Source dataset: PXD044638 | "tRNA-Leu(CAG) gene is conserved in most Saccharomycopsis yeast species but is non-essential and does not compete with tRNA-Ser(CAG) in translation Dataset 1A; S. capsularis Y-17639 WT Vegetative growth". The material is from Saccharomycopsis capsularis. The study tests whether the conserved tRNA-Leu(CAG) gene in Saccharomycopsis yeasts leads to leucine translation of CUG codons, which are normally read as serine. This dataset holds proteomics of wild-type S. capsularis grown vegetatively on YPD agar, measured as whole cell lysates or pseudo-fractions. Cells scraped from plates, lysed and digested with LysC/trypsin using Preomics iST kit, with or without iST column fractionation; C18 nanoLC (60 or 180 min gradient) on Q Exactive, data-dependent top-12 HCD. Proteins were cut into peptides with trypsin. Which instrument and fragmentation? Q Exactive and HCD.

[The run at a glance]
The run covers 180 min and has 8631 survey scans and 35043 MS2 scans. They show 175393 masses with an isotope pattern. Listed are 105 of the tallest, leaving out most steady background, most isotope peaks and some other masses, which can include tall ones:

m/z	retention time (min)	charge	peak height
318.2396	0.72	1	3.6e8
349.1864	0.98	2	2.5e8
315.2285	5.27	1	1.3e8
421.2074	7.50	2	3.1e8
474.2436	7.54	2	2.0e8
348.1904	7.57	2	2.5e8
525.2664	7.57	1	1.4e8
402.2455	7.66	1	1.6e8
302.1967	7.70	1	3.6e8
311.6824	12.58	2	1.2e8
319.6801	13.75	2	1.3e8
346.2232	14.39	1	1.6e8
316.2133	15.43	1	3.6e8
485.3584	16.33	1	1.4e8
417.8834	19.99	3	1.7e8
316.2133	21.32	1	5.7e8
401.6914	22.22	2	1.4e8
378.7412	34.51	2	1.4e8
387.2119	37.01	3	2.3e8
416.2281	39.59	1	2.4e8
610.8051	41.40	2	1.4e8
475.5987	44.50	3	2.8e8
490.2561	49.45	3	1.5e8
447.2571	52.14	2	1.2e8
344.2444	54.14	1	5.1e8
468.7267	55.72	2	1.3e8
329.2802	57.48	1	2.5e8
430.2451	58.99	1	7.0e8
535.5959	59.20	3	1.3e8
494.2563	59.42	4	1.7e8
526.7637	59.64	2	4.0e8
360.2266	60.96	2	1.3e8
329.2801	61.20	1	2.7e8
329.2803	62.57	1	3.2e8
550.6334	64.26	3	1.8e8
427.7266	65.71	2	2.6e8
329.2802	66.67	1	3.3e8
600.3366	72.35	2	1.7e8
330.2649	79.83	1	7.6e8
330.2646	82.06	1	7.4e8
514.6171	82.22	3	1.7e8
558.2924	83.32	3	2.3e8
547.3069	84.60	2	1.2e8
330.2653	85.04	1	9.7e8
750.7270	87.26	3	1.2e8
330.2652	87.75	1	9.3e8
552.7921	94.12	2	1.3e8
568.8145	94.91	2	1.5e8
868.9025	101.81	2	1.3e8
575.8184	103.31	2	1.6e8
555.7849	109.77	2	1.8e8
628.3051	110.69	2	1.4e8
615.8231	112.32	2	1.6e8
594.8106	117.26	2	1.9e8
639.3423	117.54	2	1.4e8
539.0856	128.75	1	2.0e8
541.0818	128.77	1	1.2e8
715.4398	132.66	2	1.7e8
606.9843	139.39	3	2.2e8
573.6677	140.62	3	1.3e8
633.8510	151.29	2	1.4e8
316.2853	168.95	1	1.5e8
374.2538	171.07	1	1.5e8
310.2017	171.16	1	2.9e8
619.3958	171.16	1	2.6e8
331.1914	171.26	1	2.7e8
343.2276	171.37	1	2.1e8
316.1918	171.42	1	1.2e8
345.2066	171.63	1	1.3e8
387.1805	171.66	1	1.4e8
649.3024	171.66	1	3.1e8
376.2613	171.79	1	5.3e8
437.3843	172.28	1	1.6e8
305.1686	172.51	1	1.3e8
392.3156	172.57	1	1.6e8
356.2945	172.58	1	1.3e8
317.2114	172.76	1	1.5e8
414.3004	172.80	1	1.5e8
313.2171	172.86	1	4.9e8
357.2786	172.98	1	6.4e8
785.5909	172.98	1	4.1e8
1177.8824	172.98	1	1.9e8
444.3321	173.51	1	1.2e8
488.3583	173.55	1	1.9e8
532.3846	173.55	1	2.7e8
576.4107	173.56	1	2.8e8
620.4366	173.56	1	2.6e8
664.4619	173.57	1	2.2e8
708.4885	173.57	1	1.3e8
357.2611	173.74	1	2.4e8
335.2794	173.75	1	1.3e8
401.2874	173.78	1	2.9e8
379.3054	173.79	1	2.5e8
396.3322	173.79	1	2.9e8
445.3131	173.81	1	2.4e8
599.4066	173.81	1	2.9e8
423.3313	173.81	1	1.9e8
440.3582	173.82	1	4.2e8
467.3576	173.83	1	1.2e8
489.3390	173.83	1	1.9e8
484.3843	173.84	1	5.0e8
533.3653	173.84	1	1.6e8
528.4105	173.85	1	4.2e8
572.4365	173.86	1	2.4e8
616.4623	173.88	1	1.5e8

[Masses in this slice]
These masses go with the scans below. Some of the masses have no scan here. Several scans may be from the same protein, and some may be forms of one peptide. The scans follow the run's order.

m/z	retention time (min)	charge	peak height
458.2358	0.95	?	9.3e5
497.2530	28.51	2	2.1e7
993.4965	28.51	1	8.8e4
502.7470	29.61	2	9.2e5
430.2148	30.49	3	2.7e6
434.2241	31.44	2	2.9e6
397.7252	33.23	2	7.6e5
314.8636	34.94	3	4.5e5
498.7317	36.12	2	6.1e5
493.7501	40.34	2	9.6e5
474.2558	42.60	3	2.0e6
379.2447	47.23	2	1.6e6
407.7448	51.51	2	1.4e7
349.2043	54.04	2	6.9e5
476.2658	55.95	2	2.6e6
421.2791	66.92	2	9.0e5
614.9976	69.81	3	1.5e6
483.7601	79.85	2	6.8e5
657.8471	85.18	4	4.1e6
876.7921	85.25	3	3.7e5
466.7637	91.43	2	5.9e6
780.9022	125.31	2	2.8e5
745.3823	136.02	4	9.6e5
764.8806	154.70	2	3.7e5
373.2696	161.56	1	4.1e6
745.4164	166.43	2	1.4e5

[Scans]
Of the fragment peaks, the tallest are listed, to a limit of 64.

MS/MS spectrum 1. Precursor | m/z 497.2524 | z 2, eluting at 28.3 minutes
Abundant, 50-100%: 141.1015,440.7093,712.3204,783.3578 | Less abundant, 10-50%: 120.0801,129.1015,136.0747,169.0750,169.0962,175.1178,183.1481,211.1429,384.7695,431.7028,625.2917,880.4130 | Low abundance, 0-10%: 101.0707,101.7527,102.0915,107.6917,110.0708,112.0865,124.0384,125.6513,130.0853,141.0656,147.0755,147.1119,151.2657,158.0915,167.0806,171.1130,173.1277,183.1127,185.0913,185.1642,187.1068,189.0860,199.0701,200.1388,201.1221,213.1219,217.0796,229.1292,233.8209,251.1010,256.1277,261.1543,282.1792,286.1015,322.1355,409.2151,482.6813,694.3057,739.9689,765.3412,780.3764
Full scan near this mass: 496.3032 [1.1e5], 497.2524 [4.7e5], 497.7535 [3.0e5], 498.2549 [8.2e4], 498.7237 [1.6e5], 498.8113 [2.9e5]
Explained peaks: 112.09 = imm. R-NH3 | 136.07 = imm. Y | 141.10 = int PA-CO | 158.09 = y1-NH3 | 169.10 = int PA | 175.12 = y1 | 183.15 = a2 | 189.09 = int SE-CO | 199.07 = int SE-H2O | 211.14 = b2 | 217.08 = int SE | 229.13 = y2-NH3 | 251.10 = int SY | 256.13 = int PAS | 282.18 = b3 | 322.14 = int SYA | 409.22 = y3 | 431.70 = y8-H2O(2+) | 440.71 = y8(2+) | 625.29 = y5 | 694.31 = y6-H2O | 712.32 = y6 | 765.34 = y7-H2O | 783.36 = y7 | 880.41 = y8
Best candidate: LPASESYAR - 99%

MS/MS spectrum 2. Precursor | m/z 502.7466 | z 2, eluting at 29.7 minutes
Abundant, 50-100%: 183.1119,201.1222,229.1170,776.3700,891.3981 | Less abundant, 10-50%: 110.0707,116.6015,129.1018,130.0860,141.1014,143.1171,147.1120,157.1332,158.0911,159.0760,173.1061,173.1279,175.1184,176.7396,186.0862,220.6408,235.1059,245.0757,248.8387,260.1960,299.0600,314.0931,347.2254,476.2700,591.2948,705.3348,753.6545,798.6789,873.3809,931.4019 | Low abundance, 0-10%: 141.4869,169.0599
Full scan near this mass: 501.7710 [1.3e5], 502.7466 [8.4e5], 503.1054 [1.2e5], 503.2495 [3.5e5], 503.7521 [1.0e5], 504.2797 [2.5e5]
Explained peaks: 129.10 = y1-H2O | 130.09 = y1-NH3 | 147.11 = y1 | 158.09 = int AN-CO | 186.09 = int AN | 201.12 = a2 | 229.12 = b2 | 245.08 = int DE | 260.20 = y2 | 347.23 = y3 | 476.27 = y4 | 591.29 = y5 | 705.33 = y6 | 776.37 = y7 | 873.38 = y8-H2O | 891.40 = y8
Best candidate: LDANDESLK - 99%

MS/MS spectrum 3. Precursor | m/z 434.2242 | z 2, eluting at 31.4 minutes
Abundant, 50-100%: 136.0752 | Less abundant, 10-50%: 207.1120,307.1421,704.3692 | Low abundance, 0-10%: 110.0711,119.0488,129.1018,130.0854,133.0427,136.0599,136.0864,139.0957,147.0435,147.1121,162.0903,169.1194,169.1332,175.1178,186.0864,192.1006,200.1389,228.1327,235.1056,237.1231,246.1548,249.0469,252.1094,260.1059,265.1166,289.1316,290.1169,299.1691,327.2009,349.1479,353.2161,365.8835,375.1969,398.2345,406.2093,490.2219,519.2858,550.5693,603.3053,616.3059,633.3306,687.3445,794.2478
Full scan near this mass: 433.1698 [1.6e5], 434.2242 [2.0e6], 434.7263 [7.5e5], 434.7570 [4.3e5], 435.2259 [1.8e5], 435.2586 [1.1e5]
Explained peaks: 129.10 = y1-H2O | 130.09 = y1-NH3 | 133.04 = imm. C(cam) | 136.08 = imm. Y | 147.11 = y1 | 186.09 = int AN | 200.14 = int NL-CO | 207.11 = a2 | 228.13 = int NL | 235.11 = b2 | 260.11 = int VC[Carbamidomethyl] | 289.13 = y2-H2O | 290.12 = y2-NH3 | 299.17 = int ANL | 307.14 = y2 | 327.20 = int NLV | 349.15 = b3 | 398.23 = int ANLV | 406.21 = y3 | 519.29 = y4 | 616.31 = y5-NH3 | 633.33 = y5 | 687.34 = y6-NH3 | 704.37 = y6
Best candidate: YANLVC[Carbamidomethyl]K - 99%

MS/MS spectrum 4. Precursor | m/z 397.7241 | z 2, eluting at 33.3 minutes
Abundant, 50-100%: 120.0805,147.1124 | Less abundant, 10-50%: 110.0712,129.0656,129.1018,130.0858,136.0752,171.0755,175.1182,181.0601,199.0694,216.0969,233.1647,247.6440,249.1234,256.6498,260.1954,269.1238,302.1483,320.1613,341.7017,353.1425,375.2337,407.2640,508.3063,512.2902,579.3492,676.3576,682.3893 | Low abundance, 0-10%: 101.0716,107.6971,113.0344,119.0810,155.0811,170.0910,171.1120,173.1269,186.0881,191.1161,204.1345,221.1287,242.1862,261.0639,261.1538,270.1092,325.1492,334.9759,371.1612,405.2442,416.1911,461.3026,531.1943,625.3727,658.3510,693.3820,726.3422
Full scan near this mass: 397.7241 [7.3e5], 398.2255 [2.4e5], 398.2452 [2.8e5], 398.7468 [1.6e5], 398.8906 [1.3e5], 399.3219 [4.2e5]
Explained peaks: 120.08 = imm. F | 129.10 = y1-H2O | 130.09 = y1-NH3 | 147.11 = y1 | 186.09 = int NA | 199.07 = b2-NH3 | 216.10 = b2 | 221.13 = int TF-CO | 242.19 = y2-H2O | 249.12 = int TF | 260.20 = y2 | 269.12 = b3-H2O | 270.11 = b3-NH3 | 302.15 = int ATF-H2O | 320.16 = int ATF | 407.26 = y3 | 508.31 = y4 | 579.35 = y5 | 676.36 = y6-NH3
Best candidate: TNATFLK - 99%

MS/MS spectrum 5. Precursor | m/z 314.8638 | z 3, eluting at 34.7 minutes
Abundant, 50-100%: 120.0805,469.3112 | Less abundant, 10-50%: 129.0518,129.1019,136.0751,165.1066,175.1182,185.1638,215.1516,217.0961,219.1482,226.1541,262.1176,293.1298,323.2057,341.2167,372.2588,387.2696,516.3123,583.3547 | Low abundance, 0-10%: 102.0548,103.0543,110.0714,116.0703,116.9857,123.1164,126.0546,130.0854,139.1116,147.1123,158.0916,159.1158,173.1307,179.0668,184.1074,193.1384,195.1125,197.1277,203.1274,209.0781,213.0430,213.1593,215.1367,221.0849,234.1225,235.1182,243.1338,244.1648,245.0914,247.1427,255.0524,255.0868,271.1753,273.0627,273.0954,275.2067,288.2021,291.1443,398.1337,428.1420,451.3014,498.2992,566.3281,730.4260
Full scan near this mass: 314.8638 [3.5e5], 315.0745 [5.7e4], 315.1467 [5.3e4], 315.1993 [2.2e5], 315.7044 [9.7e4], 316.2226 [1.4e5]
Explained peaks: 120.08 = imm. F | 129.10 = y1-H2O | 130.09 = y1-NH3 | 147.11 = y1 | 185.16 = a2 | 213.16 = b2 | 275.21 = y2 | 323.21 = int PPK | 372.26 = y3 | 451.30 = y4-H2O | 469.31 = y4 | 566.33 = y5-NH3 | 583.35 = y5 | 730.43 = y6
Best candidate: IVFNPPKK - 99%

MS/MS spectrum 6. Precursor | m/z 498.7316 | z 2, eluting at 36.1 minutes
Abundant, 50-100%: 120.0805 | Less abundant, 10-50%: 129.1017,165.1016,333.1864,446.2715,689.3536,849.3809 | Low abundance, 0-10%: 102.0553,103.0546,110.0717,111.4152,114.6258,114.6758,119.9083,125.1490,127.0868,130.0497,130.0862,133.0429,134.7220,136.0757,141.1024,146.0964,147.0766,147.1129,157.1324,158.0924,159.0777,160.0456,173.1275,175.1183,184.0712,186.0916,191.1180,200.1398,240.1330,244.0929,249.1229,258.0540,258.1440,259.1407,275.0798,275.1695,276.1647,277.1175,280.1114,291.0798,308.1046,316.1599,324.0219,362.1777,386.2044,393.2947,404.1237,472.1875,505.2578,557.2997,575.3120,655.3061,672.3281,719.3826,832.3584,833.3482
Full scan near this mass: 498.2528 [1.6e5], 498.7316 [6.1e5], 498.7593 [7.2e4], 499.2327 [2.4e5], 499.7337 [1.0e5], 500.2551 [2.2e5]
Explained peaks: 102.06 = imm. E | 120.08 = imm. F | 133.04 = imm. C(cam) | 158.09 = y1-NH3 | 175.12 = y1 | 244.09 = int NE | 259.14 = y2-NH3 | 275.08 = int C[Carbamidomethyl]N | 276.16 = y2 | 280.11 = a2 | 308.10 = b2 | 316.16 = y3-NH3 | 333.19 = y3 | 404.12 = int C[Carbamidomethyl]NE | 446.27 = y4 | 557.30 = y5-H2O | 575.31 = y5 | 672.33 = y6-NH3 | 689.35 = y6 | 832.36 = y7-NH3 | 849.38 = y7
Best candidate: FC[Carbamidomethyl]NELGTR - 99%

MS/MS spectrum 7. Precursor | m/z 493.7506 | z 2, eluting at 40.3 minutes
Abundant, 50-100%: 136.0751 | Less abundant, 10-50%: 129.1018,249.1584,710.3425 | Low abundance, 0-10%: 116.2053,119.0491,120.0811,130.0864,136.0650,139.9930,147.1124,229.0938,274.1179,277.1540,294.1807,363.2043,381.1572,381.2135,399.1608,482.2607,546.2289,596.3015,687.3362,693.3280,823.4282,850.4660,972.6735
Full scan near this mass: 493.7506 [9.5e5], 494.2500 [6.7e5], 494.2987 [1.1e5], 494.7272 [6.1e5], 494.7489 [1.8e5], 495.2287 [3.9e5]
Explained peaks: nothing assigned
Best candidate: no confident match

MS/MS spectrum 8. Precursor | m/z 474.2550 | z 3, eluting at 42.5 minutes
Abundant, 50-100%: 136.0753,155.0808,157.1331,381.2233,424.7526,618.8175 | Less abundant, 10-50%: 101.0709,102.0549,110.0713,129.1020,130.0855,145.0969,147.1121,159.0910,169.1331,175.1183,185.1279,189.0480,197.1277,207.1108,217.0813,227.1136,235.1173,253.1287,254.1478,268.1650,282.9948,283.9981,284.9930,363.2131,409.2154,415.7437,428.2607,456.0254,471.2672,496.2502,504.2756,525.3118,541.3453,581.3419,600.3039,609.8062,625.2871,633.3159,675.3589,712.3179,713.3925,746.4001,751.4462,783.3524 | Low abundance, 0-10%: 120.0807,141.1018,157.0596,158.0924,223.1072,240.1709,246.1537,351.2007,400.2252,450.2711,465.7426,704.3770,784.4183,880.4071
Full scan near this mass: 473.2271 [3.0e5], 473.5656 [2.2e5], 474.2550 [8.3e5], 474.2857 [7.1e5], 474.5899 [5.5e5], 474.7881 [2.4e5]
Against scan 1, this peptide measures about 427.25 Da heavier. The peaks in common include that scan's y1, y3, y5, y6, y7 and y8.
Explained peaks: 102.05 = imm. E | 136.08 = imm. Y | 157.13 = a2 | 158.09 = y1-NH3 | 175.12 = y1 | 185.13 = b2 | 246.15 = y2 | 254.15 = b3-H2O | 409.22 = y3 | 428.26 = b4 | 496.25 = y4 | 541.35 = b5 | 609.81 = y11-H2O(2+) | 618.82 = y11(2+) | 625.29 = y5 | 675.36 = y12(2+) | 712.32 = y6 | 783.35 = y7 | 880.41 = y8
Best candidate: AISRLPASESYAR - 99%

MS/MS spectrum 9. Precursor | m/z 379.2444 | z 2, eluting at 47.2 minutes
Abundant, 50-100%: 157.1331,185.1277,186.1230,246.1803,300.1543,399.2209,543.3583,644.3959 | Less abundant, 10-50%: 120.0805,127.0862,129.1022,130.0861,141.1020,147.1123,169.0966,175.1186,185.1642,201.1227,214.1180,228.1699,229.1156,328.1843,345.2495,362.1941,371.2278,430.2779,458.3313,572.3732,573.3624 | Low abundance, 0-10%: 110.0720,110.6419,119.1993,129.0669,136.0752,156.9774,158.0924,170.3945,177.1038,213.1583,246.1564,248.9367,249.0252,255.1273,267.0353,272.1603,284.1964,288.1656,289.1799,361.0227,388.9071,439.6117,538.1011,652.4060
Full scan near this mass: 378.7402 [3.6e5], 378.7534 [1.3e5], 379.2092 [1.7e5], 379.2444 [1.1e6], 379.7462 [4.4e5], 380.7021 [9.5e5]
Explained peaks: 129.10 = y1-H2O | 130.09 = y1-NH3 | 147.11 = y1 | 157.13 = a2 | 185.13 = b2 | 185.16 = int LV-CO | 201.12 = int DL-CO | 213.16 = int LV | 228.17 = y2-H2O | 229.12 = int DL | 246.18 = y2 | 272.16 = a3 | 300.15 = b3 | 328.18 = int DLV | 345.25 = y3 | 399.22 = int ADLV | 458.33 = y4 | 573.36 = y5 | 644.40 = y6
Best candidate: IADLVVK - 99%

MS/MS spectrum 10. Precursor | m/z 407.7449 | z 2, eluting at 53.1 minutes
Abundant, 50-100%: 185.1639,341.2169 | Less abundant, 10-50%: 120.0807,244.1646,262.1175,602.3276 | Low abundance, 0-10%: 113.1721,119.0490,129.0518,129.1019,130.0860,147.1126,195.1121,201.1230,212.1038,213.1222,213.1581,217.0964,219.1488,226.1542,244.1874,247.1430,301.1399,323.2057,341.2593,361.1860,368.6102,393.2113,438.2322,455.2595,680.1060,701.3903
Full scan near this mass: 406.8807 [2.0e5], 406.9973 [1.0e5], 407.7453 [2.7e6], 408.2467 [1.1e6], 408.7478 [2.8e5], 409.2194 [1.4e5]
Compared with scan 5, the neutral mass is about 128.09 Da lighter. Recurring here: scan 5's b2 and y1. Shifted by that mass: scan 5's y3 to 244.16 (y2 here), y4 to 341.22 (y3 here), y5 to 455.26 (y4 here), y6 to 602.33 (y5 here).
Explained peaks: 120.08 = imm. F | 129.10 = y1-H2O | 130.09 = y1-NH3 | 147.11 = y1 | 185.16 = a2 | 195.11 = int PP | 212.10 = int NP | 213.16 = b2 | 219.15 = int VF-CO | 226.15 = y2-H2O | 244.16 = y2 | 247.14 = int VF | 262.12 = int FN | 323.21 = y3-H2O | 341.22 = y3 | 361.19 = int VFN | 438.23 = y4-NH3 | 455.26 = y4 | 602.33 = y5 | 701.39 = y6
Best candidate: IVFNPPK - 99%

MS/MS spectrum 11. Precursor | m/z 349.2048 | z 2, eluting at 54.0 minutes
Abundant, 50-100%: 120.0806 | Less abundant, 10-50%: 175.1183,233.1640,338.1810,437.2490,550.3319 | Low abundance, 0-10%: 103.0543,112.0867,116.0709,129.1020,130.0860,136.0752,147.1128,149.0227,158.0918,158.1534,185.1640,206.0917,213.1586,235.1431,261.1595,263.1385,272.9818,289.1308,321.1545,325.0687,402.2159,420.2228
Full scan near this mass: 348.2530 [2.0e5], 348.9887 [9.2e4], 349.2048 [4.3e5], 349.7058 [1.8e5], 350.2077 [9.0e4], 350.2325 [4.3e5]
Explained peaks: nothing assigned
Best candidate: no peptide assigned

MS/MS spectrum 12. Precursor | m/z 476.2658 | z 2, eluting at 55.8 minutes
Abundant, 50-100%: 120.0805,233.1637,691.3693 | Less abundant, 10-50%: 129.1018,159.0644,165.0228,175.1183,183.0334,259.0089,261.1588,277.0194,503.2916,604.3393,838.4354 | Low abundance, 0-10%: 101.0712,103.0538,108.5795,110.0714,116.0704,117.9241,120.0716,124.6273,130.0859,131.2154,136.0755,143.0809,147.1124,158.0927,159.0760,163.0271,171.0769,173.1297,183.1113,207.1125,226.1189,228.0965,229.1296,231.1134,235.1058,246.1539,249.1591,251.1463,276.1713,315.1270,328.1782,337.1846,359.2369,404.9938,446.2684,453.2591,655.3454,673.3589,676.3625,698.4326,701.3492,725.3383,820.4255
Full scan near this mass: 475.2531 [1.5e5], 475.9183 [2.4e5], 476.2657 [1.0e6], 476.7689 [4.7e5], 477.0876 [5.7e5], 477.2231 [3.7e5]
Explained peaks: 120.08 = imm. F | 158.09 = y1-NH3 | 159.08 = int TG | 175.12 = y1 | 207.11 = int FS-CO | 229.13 = y2-NH3 | 233.16 = a2 | 235.11 = int FS | 246.15 = y2 | 261.16 = b2 | 337.18 = y7-H2O(2+) | 359.24 = y3 | 446.27 = y4 | 503.29 = y5 | 604.34 = y6 | 673.36 = y7-H2O | 691.37 = y7 | 820.43 = y8-H2O | 838.44 = y8
Best candidate: LFSTGSIAR - 99%

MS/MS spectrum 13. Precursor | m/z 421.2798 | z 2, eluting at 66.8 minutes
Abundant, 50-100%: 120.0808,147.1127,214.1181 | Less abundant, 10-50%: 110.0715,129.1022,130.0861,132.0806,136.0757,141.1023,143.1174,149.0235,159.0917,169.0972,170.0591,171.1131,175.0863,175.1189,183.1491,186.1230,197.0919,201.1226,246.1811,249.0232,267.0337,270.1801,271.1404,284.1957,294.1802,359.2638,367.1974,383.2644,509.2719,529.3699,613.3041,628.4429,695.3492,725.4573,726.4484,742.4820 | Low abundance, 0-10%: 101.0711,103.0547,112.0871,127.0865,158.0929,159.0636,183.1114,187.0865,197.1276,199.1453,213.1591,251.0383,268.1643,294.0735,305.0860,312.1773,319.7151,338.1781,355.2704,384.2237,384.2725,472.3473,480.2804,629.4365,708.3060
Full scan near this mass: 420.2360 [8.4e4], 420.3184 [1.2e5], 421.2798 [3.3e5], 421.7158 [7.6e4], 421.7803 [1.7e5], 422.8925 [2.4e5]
Explained peaks: 129.10 = y1-H2O | 130.09 = y1-NH3 | 147.11 = y1 | 186.12 = a2 | 197.09 = b2-NH3 | 214.12 = b2 | 246.18 = y2 | 270.18 = int VGI | 271.14 = int NVG | 284.20 = int GIL | 359.26 = y3 | 383.26 = int VGIL | 384.22 = int NVGI | 472.35 = y4 | 529.37 = y5 | 628.44 = y6 | 725.46 = y7-NH3 | 742.48 = y7
Best candidate: VNVGILVK - 99%

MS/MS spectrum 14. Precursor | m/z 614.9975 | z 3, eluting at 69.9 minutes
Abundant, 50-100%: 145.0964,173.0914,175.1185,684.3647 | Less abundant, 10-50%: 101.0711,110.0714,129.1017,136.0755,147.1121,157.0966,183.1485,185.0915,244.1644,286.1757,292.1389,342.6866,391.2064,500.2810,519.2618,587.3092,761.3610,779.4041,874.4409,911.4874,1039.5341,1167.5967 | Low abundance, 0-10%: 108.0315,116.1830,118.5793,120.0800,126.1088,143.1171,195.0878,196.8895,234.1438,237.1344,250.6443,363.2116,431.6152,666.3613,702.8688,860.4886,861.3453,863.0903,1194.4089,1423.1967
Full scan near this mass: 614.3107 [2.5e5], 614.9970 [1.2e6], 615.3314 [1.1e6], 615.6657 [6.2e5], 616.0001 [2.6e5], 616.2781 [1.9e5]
Explained peaks: 101.07 = imm. Q | 110.07 = imm. H | 145.10 = a2 | 157.10 = int PS-CO | 173.09 = b2 | 175.12 = y1 | 185.09 = int PS | 195.09 = int GH | 237.13 = int HV | 250.64 = y4(2+) | 286.18 = b3 | 292.14 = int PGH | 342.69 = y6(2+) | 391.21 = int PGHV | 500.28 = y4 | 519.26 = int PGHVQ | 587.31 = y5 | 666.36 = y6-H2O | 684.36 = y6 | 779.40 = y15(2+) | 911.49 = y9 | 1167.60 = y11
Best candidate: TAIPGHVQQGGIPSPIDR - 99%

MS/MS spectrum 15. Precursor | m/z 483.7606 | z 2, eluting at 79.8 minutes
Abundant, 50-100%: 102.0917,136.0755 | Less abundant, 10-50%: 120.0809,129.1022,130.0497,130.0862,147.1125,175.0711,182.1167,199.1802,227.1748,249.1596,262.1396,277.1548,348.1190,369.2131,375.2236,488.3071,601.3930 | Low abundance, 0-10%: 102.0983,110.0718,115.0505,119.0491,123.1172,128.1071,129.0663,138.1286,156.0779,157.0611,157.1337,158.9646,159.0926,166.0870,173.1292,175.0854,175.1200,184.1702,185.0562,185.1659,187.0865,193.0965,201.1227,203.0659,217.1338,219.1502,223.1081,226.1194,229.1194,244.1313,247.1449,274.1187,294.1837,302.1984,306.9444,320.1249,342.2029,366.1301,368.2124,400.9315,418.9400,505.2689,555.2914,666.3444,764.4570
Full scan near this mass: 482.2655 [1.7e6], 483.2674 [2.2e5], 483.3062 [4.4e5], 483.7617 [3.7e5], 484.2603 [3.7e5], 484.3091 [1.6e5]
Explained peaks: 129.10 = y1-H2O | 130.09 = y1-NH3 | 136.08 = imm. Y | 147.11 = y1 | 175.07 = a2 | 185.06 = b2-H2O | 199.18 = int LI-CO | 201.12 = int LD-CO | 203.07 = b2 | 227.17 = int LI | 229.12 = int LD | 244.13 = y2-H2O | 249.16 = int YL-CO | 262.14 = y2 | 277.15 = int YL | 342.20 = int ILD | 348.12 = b3-H2O | 366.13 = b3 | 375.22 = y3 | 488.31 = y4 | 601.39 = y5 | 764.46 = y6
Best candidate: DSYLILDK - 99%

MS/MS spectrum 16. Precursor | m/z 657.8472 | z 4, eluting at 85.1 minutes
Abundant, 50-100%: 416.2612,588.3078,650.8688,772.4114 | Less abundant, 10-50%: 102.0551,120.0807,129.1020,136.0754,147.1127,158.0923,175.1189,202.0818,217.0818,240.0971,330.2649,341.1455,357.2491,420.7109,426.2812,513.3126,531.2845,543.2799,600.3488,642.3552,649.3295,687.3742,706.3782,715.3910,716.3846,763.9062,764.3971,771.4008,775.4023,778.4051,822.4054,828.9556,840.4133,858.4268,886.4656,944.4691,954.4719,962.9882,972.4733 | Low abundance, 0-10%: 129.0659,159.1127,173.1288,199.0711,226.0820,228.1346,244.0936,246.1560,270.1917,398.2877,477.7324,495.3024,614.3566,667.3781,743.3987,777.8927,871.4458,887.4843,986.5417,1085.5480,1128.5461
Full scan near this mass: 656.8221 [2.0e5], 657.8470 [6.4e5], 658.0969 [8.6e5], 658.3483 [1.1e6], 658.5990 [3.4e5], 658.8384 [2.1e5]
Explained peaks: 102.06 = imm. E | 158.09 = y1-NH3 | 175.12 = y1 | 199.07 = int SE-H2O | 202.08 = int SN | 217.08 = int SE | 226.08 = int NE-H2O | 228.13 = int NL | 244.09 = int NE | 246.16 = y2 | 270.19 = b2 | 398.29 = a4 | 416.26 = y4 | 420.71 = b8-H2O(2+) | 426.28 = b4 | 477.73 = b9-H2O(2+) | 495.30 = b5-H2O | 513.31 = b5 | 531.28 = y5 | 543.28 = b10(2+) | 588.31 = y6 | 600.35 = y12(2+) | 614.36 = a6 | 642.36 = b6 | 650.87 = y13(2+) | 687.37 = y7 | 706.38 = y14-H2O(2+) | 715.39 = y14(2+) | 743.40 = a7 | 763.91 = y15-NH3(2+) | 771.40 = b7 | 772.41 = y15(2+) | 828.96 = y16(2+) | 840.41 = b8-H2O | 858.43 = b8 | 871.45 = b16(2+) | 887.48 = y9 | 954.47 = b9-H2O | 962.99 = b18-NH3(2+) | 972.47 = b9 | 1085.55 = b10
Best candidate: IRGVSEESNLNETGRVLSVGDGIAR - 99%

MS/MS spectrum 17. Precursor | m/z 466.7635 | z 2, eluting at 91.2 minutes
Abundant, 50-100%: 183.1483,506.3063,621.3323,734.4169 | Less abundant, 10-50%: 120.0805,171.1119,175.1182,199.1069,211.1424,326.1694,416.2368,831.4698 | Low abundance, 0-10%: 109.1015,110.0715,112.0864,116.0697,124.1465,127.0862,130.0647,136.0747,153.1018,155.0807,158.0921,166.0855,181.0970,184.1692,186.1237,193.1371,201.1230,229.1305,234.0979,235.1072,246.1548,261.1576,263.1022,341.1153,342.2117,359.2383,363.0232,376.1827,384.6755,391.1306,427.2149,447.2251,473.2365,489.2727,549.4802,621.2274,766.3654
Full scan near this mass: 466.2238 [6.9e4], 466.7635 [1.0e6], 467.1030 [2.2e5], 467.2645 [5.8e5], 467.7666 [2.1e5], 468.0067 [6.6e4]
Explained peaks: 112.09 = imm. R-NH3 | 120.08 = imm. F | 158.09 = y1-NH3 | 171.11 = a2 | 175.12 = y1 | 181.10 = b2-H2O | 183.15 = int PI-CO | 199.11 = b2 | 211.14 = int PI | 229.13 = y2-NH3 | 235.11 = int DF-CO | 246.15 = y2 | 261.16 = int FL | 263.10 = int DF | 326.17 = int PID | 342.21 = y3-NH3 | 359.24 = y3 | 376.18 = int IDF | 416.24 = y7(2+) | 427.21 = b4 | 447.23 = int DFLA | 473.24 = int PIDF | 506.31 = y4 | 621.33 = y5 | 734.42 = y6 | 831.47 = y7
Best candidate: TPIDFLAR - 99%

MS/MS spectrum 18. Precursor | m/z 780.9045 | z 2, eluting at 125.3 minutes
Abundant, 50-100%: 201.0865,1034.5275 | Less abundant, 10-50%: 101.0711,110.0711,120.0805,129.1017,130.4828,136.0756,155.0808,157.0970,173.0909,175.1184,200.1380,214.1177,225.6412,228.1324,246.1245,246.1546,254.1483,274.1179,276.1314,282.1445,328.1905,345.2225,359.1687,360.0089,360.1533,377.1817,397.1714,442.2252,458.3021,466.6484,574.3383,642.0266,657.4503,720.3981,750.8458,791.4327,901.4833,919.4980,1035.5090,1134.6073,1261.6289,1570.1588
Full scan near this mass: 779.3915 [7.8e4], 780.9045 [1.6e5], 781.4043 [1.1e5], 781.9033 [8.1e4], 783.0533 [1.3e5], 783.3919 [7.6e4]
Explained peaks: 101.07 = imm. Q | 120.08 = imm. F | 173.09 = a2 | 175.12 = y1 | 200.14 = int NI-CO | 201.09 = b2 | 214.12 = int VN | 228.13 = int NI | 246.15 = y2 | 282.14 = b3-H2O | 328.19 = y3-NH3 | 345.22 = y3 | 397.17 = b4-NH3 | 442.23 = int VNID | 458.30 = y4 | 720.40 = y6 | 791.43 = y7 | 901.48 = y8-H2O | 919.50 = y8 | 1034.53 = y9 | 1261.63 = y11
Best candidate: EAVNIDQAFDIVAR - 99%

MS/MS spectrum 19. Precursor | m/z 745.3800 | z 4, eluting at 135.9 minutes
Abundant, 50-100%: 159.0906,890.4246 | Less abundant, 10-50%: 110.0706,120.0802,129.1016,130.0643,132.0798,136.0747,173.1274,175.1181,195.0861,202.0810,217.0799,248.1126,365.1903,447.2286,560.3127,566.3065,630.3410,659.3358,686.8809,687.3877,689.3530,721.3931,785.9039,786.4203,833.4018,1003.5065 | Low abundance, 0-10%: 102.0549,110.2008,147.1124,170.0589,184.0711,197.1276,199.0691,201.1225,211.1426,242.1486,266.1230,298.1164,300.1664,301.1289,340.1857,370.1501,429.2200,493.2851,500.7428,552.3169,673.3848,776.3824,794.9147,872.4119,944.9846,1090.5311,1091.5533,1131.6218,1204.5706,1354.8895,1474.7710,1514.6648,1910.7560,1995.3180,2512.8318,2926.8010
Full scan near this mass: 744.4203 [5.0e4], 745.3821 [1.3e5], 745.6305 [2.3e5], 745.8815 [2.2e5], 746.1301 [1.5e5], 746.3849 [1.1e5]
Explained peaks: nothing assigned
Best candidate: unassigned

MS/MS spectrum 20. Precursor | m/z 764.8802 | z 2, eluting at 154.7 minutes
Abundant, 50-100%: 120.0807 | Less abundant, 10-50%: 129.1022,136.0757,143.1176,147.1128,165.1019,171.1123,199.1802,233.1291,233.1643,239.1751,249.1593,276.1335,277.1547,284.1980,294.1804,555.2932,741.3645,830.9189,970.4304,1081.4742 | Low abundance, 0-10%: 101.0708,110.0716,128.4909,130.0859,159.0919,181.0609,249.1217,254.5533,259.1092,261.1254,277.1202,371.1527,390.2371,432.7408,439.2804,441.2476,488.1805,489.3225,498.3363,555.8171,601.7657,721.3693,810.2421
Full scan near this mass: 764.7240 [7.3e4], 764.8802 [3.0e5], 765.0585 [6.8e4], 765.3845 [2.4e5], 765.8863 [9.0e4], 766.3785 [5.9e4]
Explained peaks: 101.07 = imm. Q | 120.08 = imm. F | 129.10 = y1-H2O | 130.09 = y1-NH3 | 143.12 = a2 | 147.11 = y1 | 159.09 = imm. W | 171.11 = b2 | 276.13 = int FQ | 277.15 = y2-NH3 | 284.20 = b3 | 294.18 = y2 | 441.25 = y3 | 555.29 = y4 | 741.36 = y5 | 970.43 = y7 | 1081.47 = y8-NH3
Best candidate: GLLFQNDWNFFK - 99%

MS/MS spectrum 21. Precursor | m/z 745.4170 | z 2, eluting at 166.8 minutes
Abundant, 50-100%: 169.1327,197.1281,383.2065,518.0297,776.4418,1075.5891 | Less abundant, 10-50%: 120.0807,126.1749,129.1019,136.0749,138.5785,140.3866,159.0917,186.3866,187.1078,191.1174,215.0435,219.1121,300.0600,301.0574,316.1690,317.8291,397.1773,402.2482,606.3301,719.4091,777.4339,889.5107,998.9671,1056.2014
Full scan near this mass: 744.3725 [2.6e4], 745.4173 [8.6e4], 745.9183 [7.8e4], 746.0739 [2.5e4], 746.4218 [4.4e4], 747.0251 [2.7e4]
Explained peaks: nothing assigned
Best candidate: no reliable match

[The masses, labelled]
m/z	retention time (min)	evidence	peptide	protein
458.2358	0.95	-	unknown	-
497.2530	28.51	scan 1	LPASESYAR	Cytochrome b-c1 complex subunit 7 (A0AAV5QER9)
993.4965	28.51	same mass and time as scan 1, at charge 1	LPASESYAR	Cytochrome b-c1 complex subunit 7 (A0AAV5QER9)
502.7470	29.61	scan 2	LDANDESLK	Rdi1 protein (A0AAV5QVQ5)
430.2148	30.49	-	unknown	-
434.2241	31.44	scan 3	YANLVC[Carbamidomethyl]K	Ribosomal 40S subunit protein S18A (A0AAV5QKU0)
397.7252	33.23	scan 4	TNATFLK	26S proteasome regulatory subunit 6A (A0AAV5QTW8)
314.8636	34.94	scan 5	IVFNPPKK	quinol--cytochrome-c reductase (A0AAV5QGE0)
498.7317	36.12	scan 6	FC[Carbamidomethyl]NELGTR	Cytochrome b5 heme-binding domain-containing protein (A0AAV5QLF2)
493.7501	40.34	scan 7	unknown	-
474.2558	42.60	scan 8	AISRLPASESYAR	Cytochrome b-c1 complex subunit 7 (A0AAV5QER9)
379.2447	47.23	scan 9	IADLVVK	Ssz1 protein (A0AAV5QRT9)
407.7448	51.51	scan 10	IVFNPPK	quinol--cytochrome-c reductase (A0AAV5QGE0)
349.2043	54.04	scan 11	unknown	-
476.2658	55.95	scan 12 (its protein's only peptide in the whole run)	LFSTGSIAR	TauD/TfdA-like domain-containing protein (A0AAV5QT99) (rests on one peptide)
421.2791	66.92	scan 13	VNVGILVK	Svf1 protein (A0AAV5QG00)
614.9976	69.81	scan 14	TAIPGHVQQGGIPSPIDR	ATP-dependent 6-phosphofructokinase (A0AAV5QP62)
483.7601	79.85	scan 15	DSYLILDK	26S proteasome regulatory subunit 6A (A0AAV5QTW8)
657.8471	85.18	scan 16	IRGVSEESNLNETGRVLSVGDGIAR	ATP synthase subunit alpha (A0AAV5QDC8)
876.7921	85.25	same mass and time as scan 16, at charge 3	IRGVSEESNLNETGRVLSVGDGIAR	ATP synthase subunit alpha (A0AAV5QDC8)
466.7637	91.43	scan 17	TPIDFLAR	Glycerol-3-phosphate dehydrogenase (A0AAV5QS06)
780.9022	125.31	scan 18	EAVNIDQAFDIVAR	Rab family GTPase (A0AAV5QG78)
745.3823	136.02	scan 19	unknown	-
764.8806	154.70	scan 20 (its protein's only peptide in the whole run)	GLLFQNDWNFFK	Dilute domain-containing protein (A0AAV5QL32) (rests on one peptide)
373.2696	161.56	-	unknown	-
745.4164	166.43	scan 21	unknown	-

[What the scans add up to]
- Scans 1 and 8: 2 peptides of Cytochrome b-c1 complex subunit 7 (DASC09_005730, A0AAV5QER9, Saccharomycopsis crataegensis). These scans cover residues 59-71 of its 129 residues.
- Scans 4 and 15: 2 peptides of 26S proteasome regulatory subunit 6A (DASC09_052740, A0AAV5QTW8, Saccharomycopsis crataegensis). These scans cover residues 161-168 and 249-255 of its 444 residues.
- Scans 5 and 10: 2 peptides of quinol--cytochrome-c reductase (DASC09_011770, A0AAV5QGE0, Saccharomycopsis crataegensis). These scans cover residues 295-302 of its 302 residues.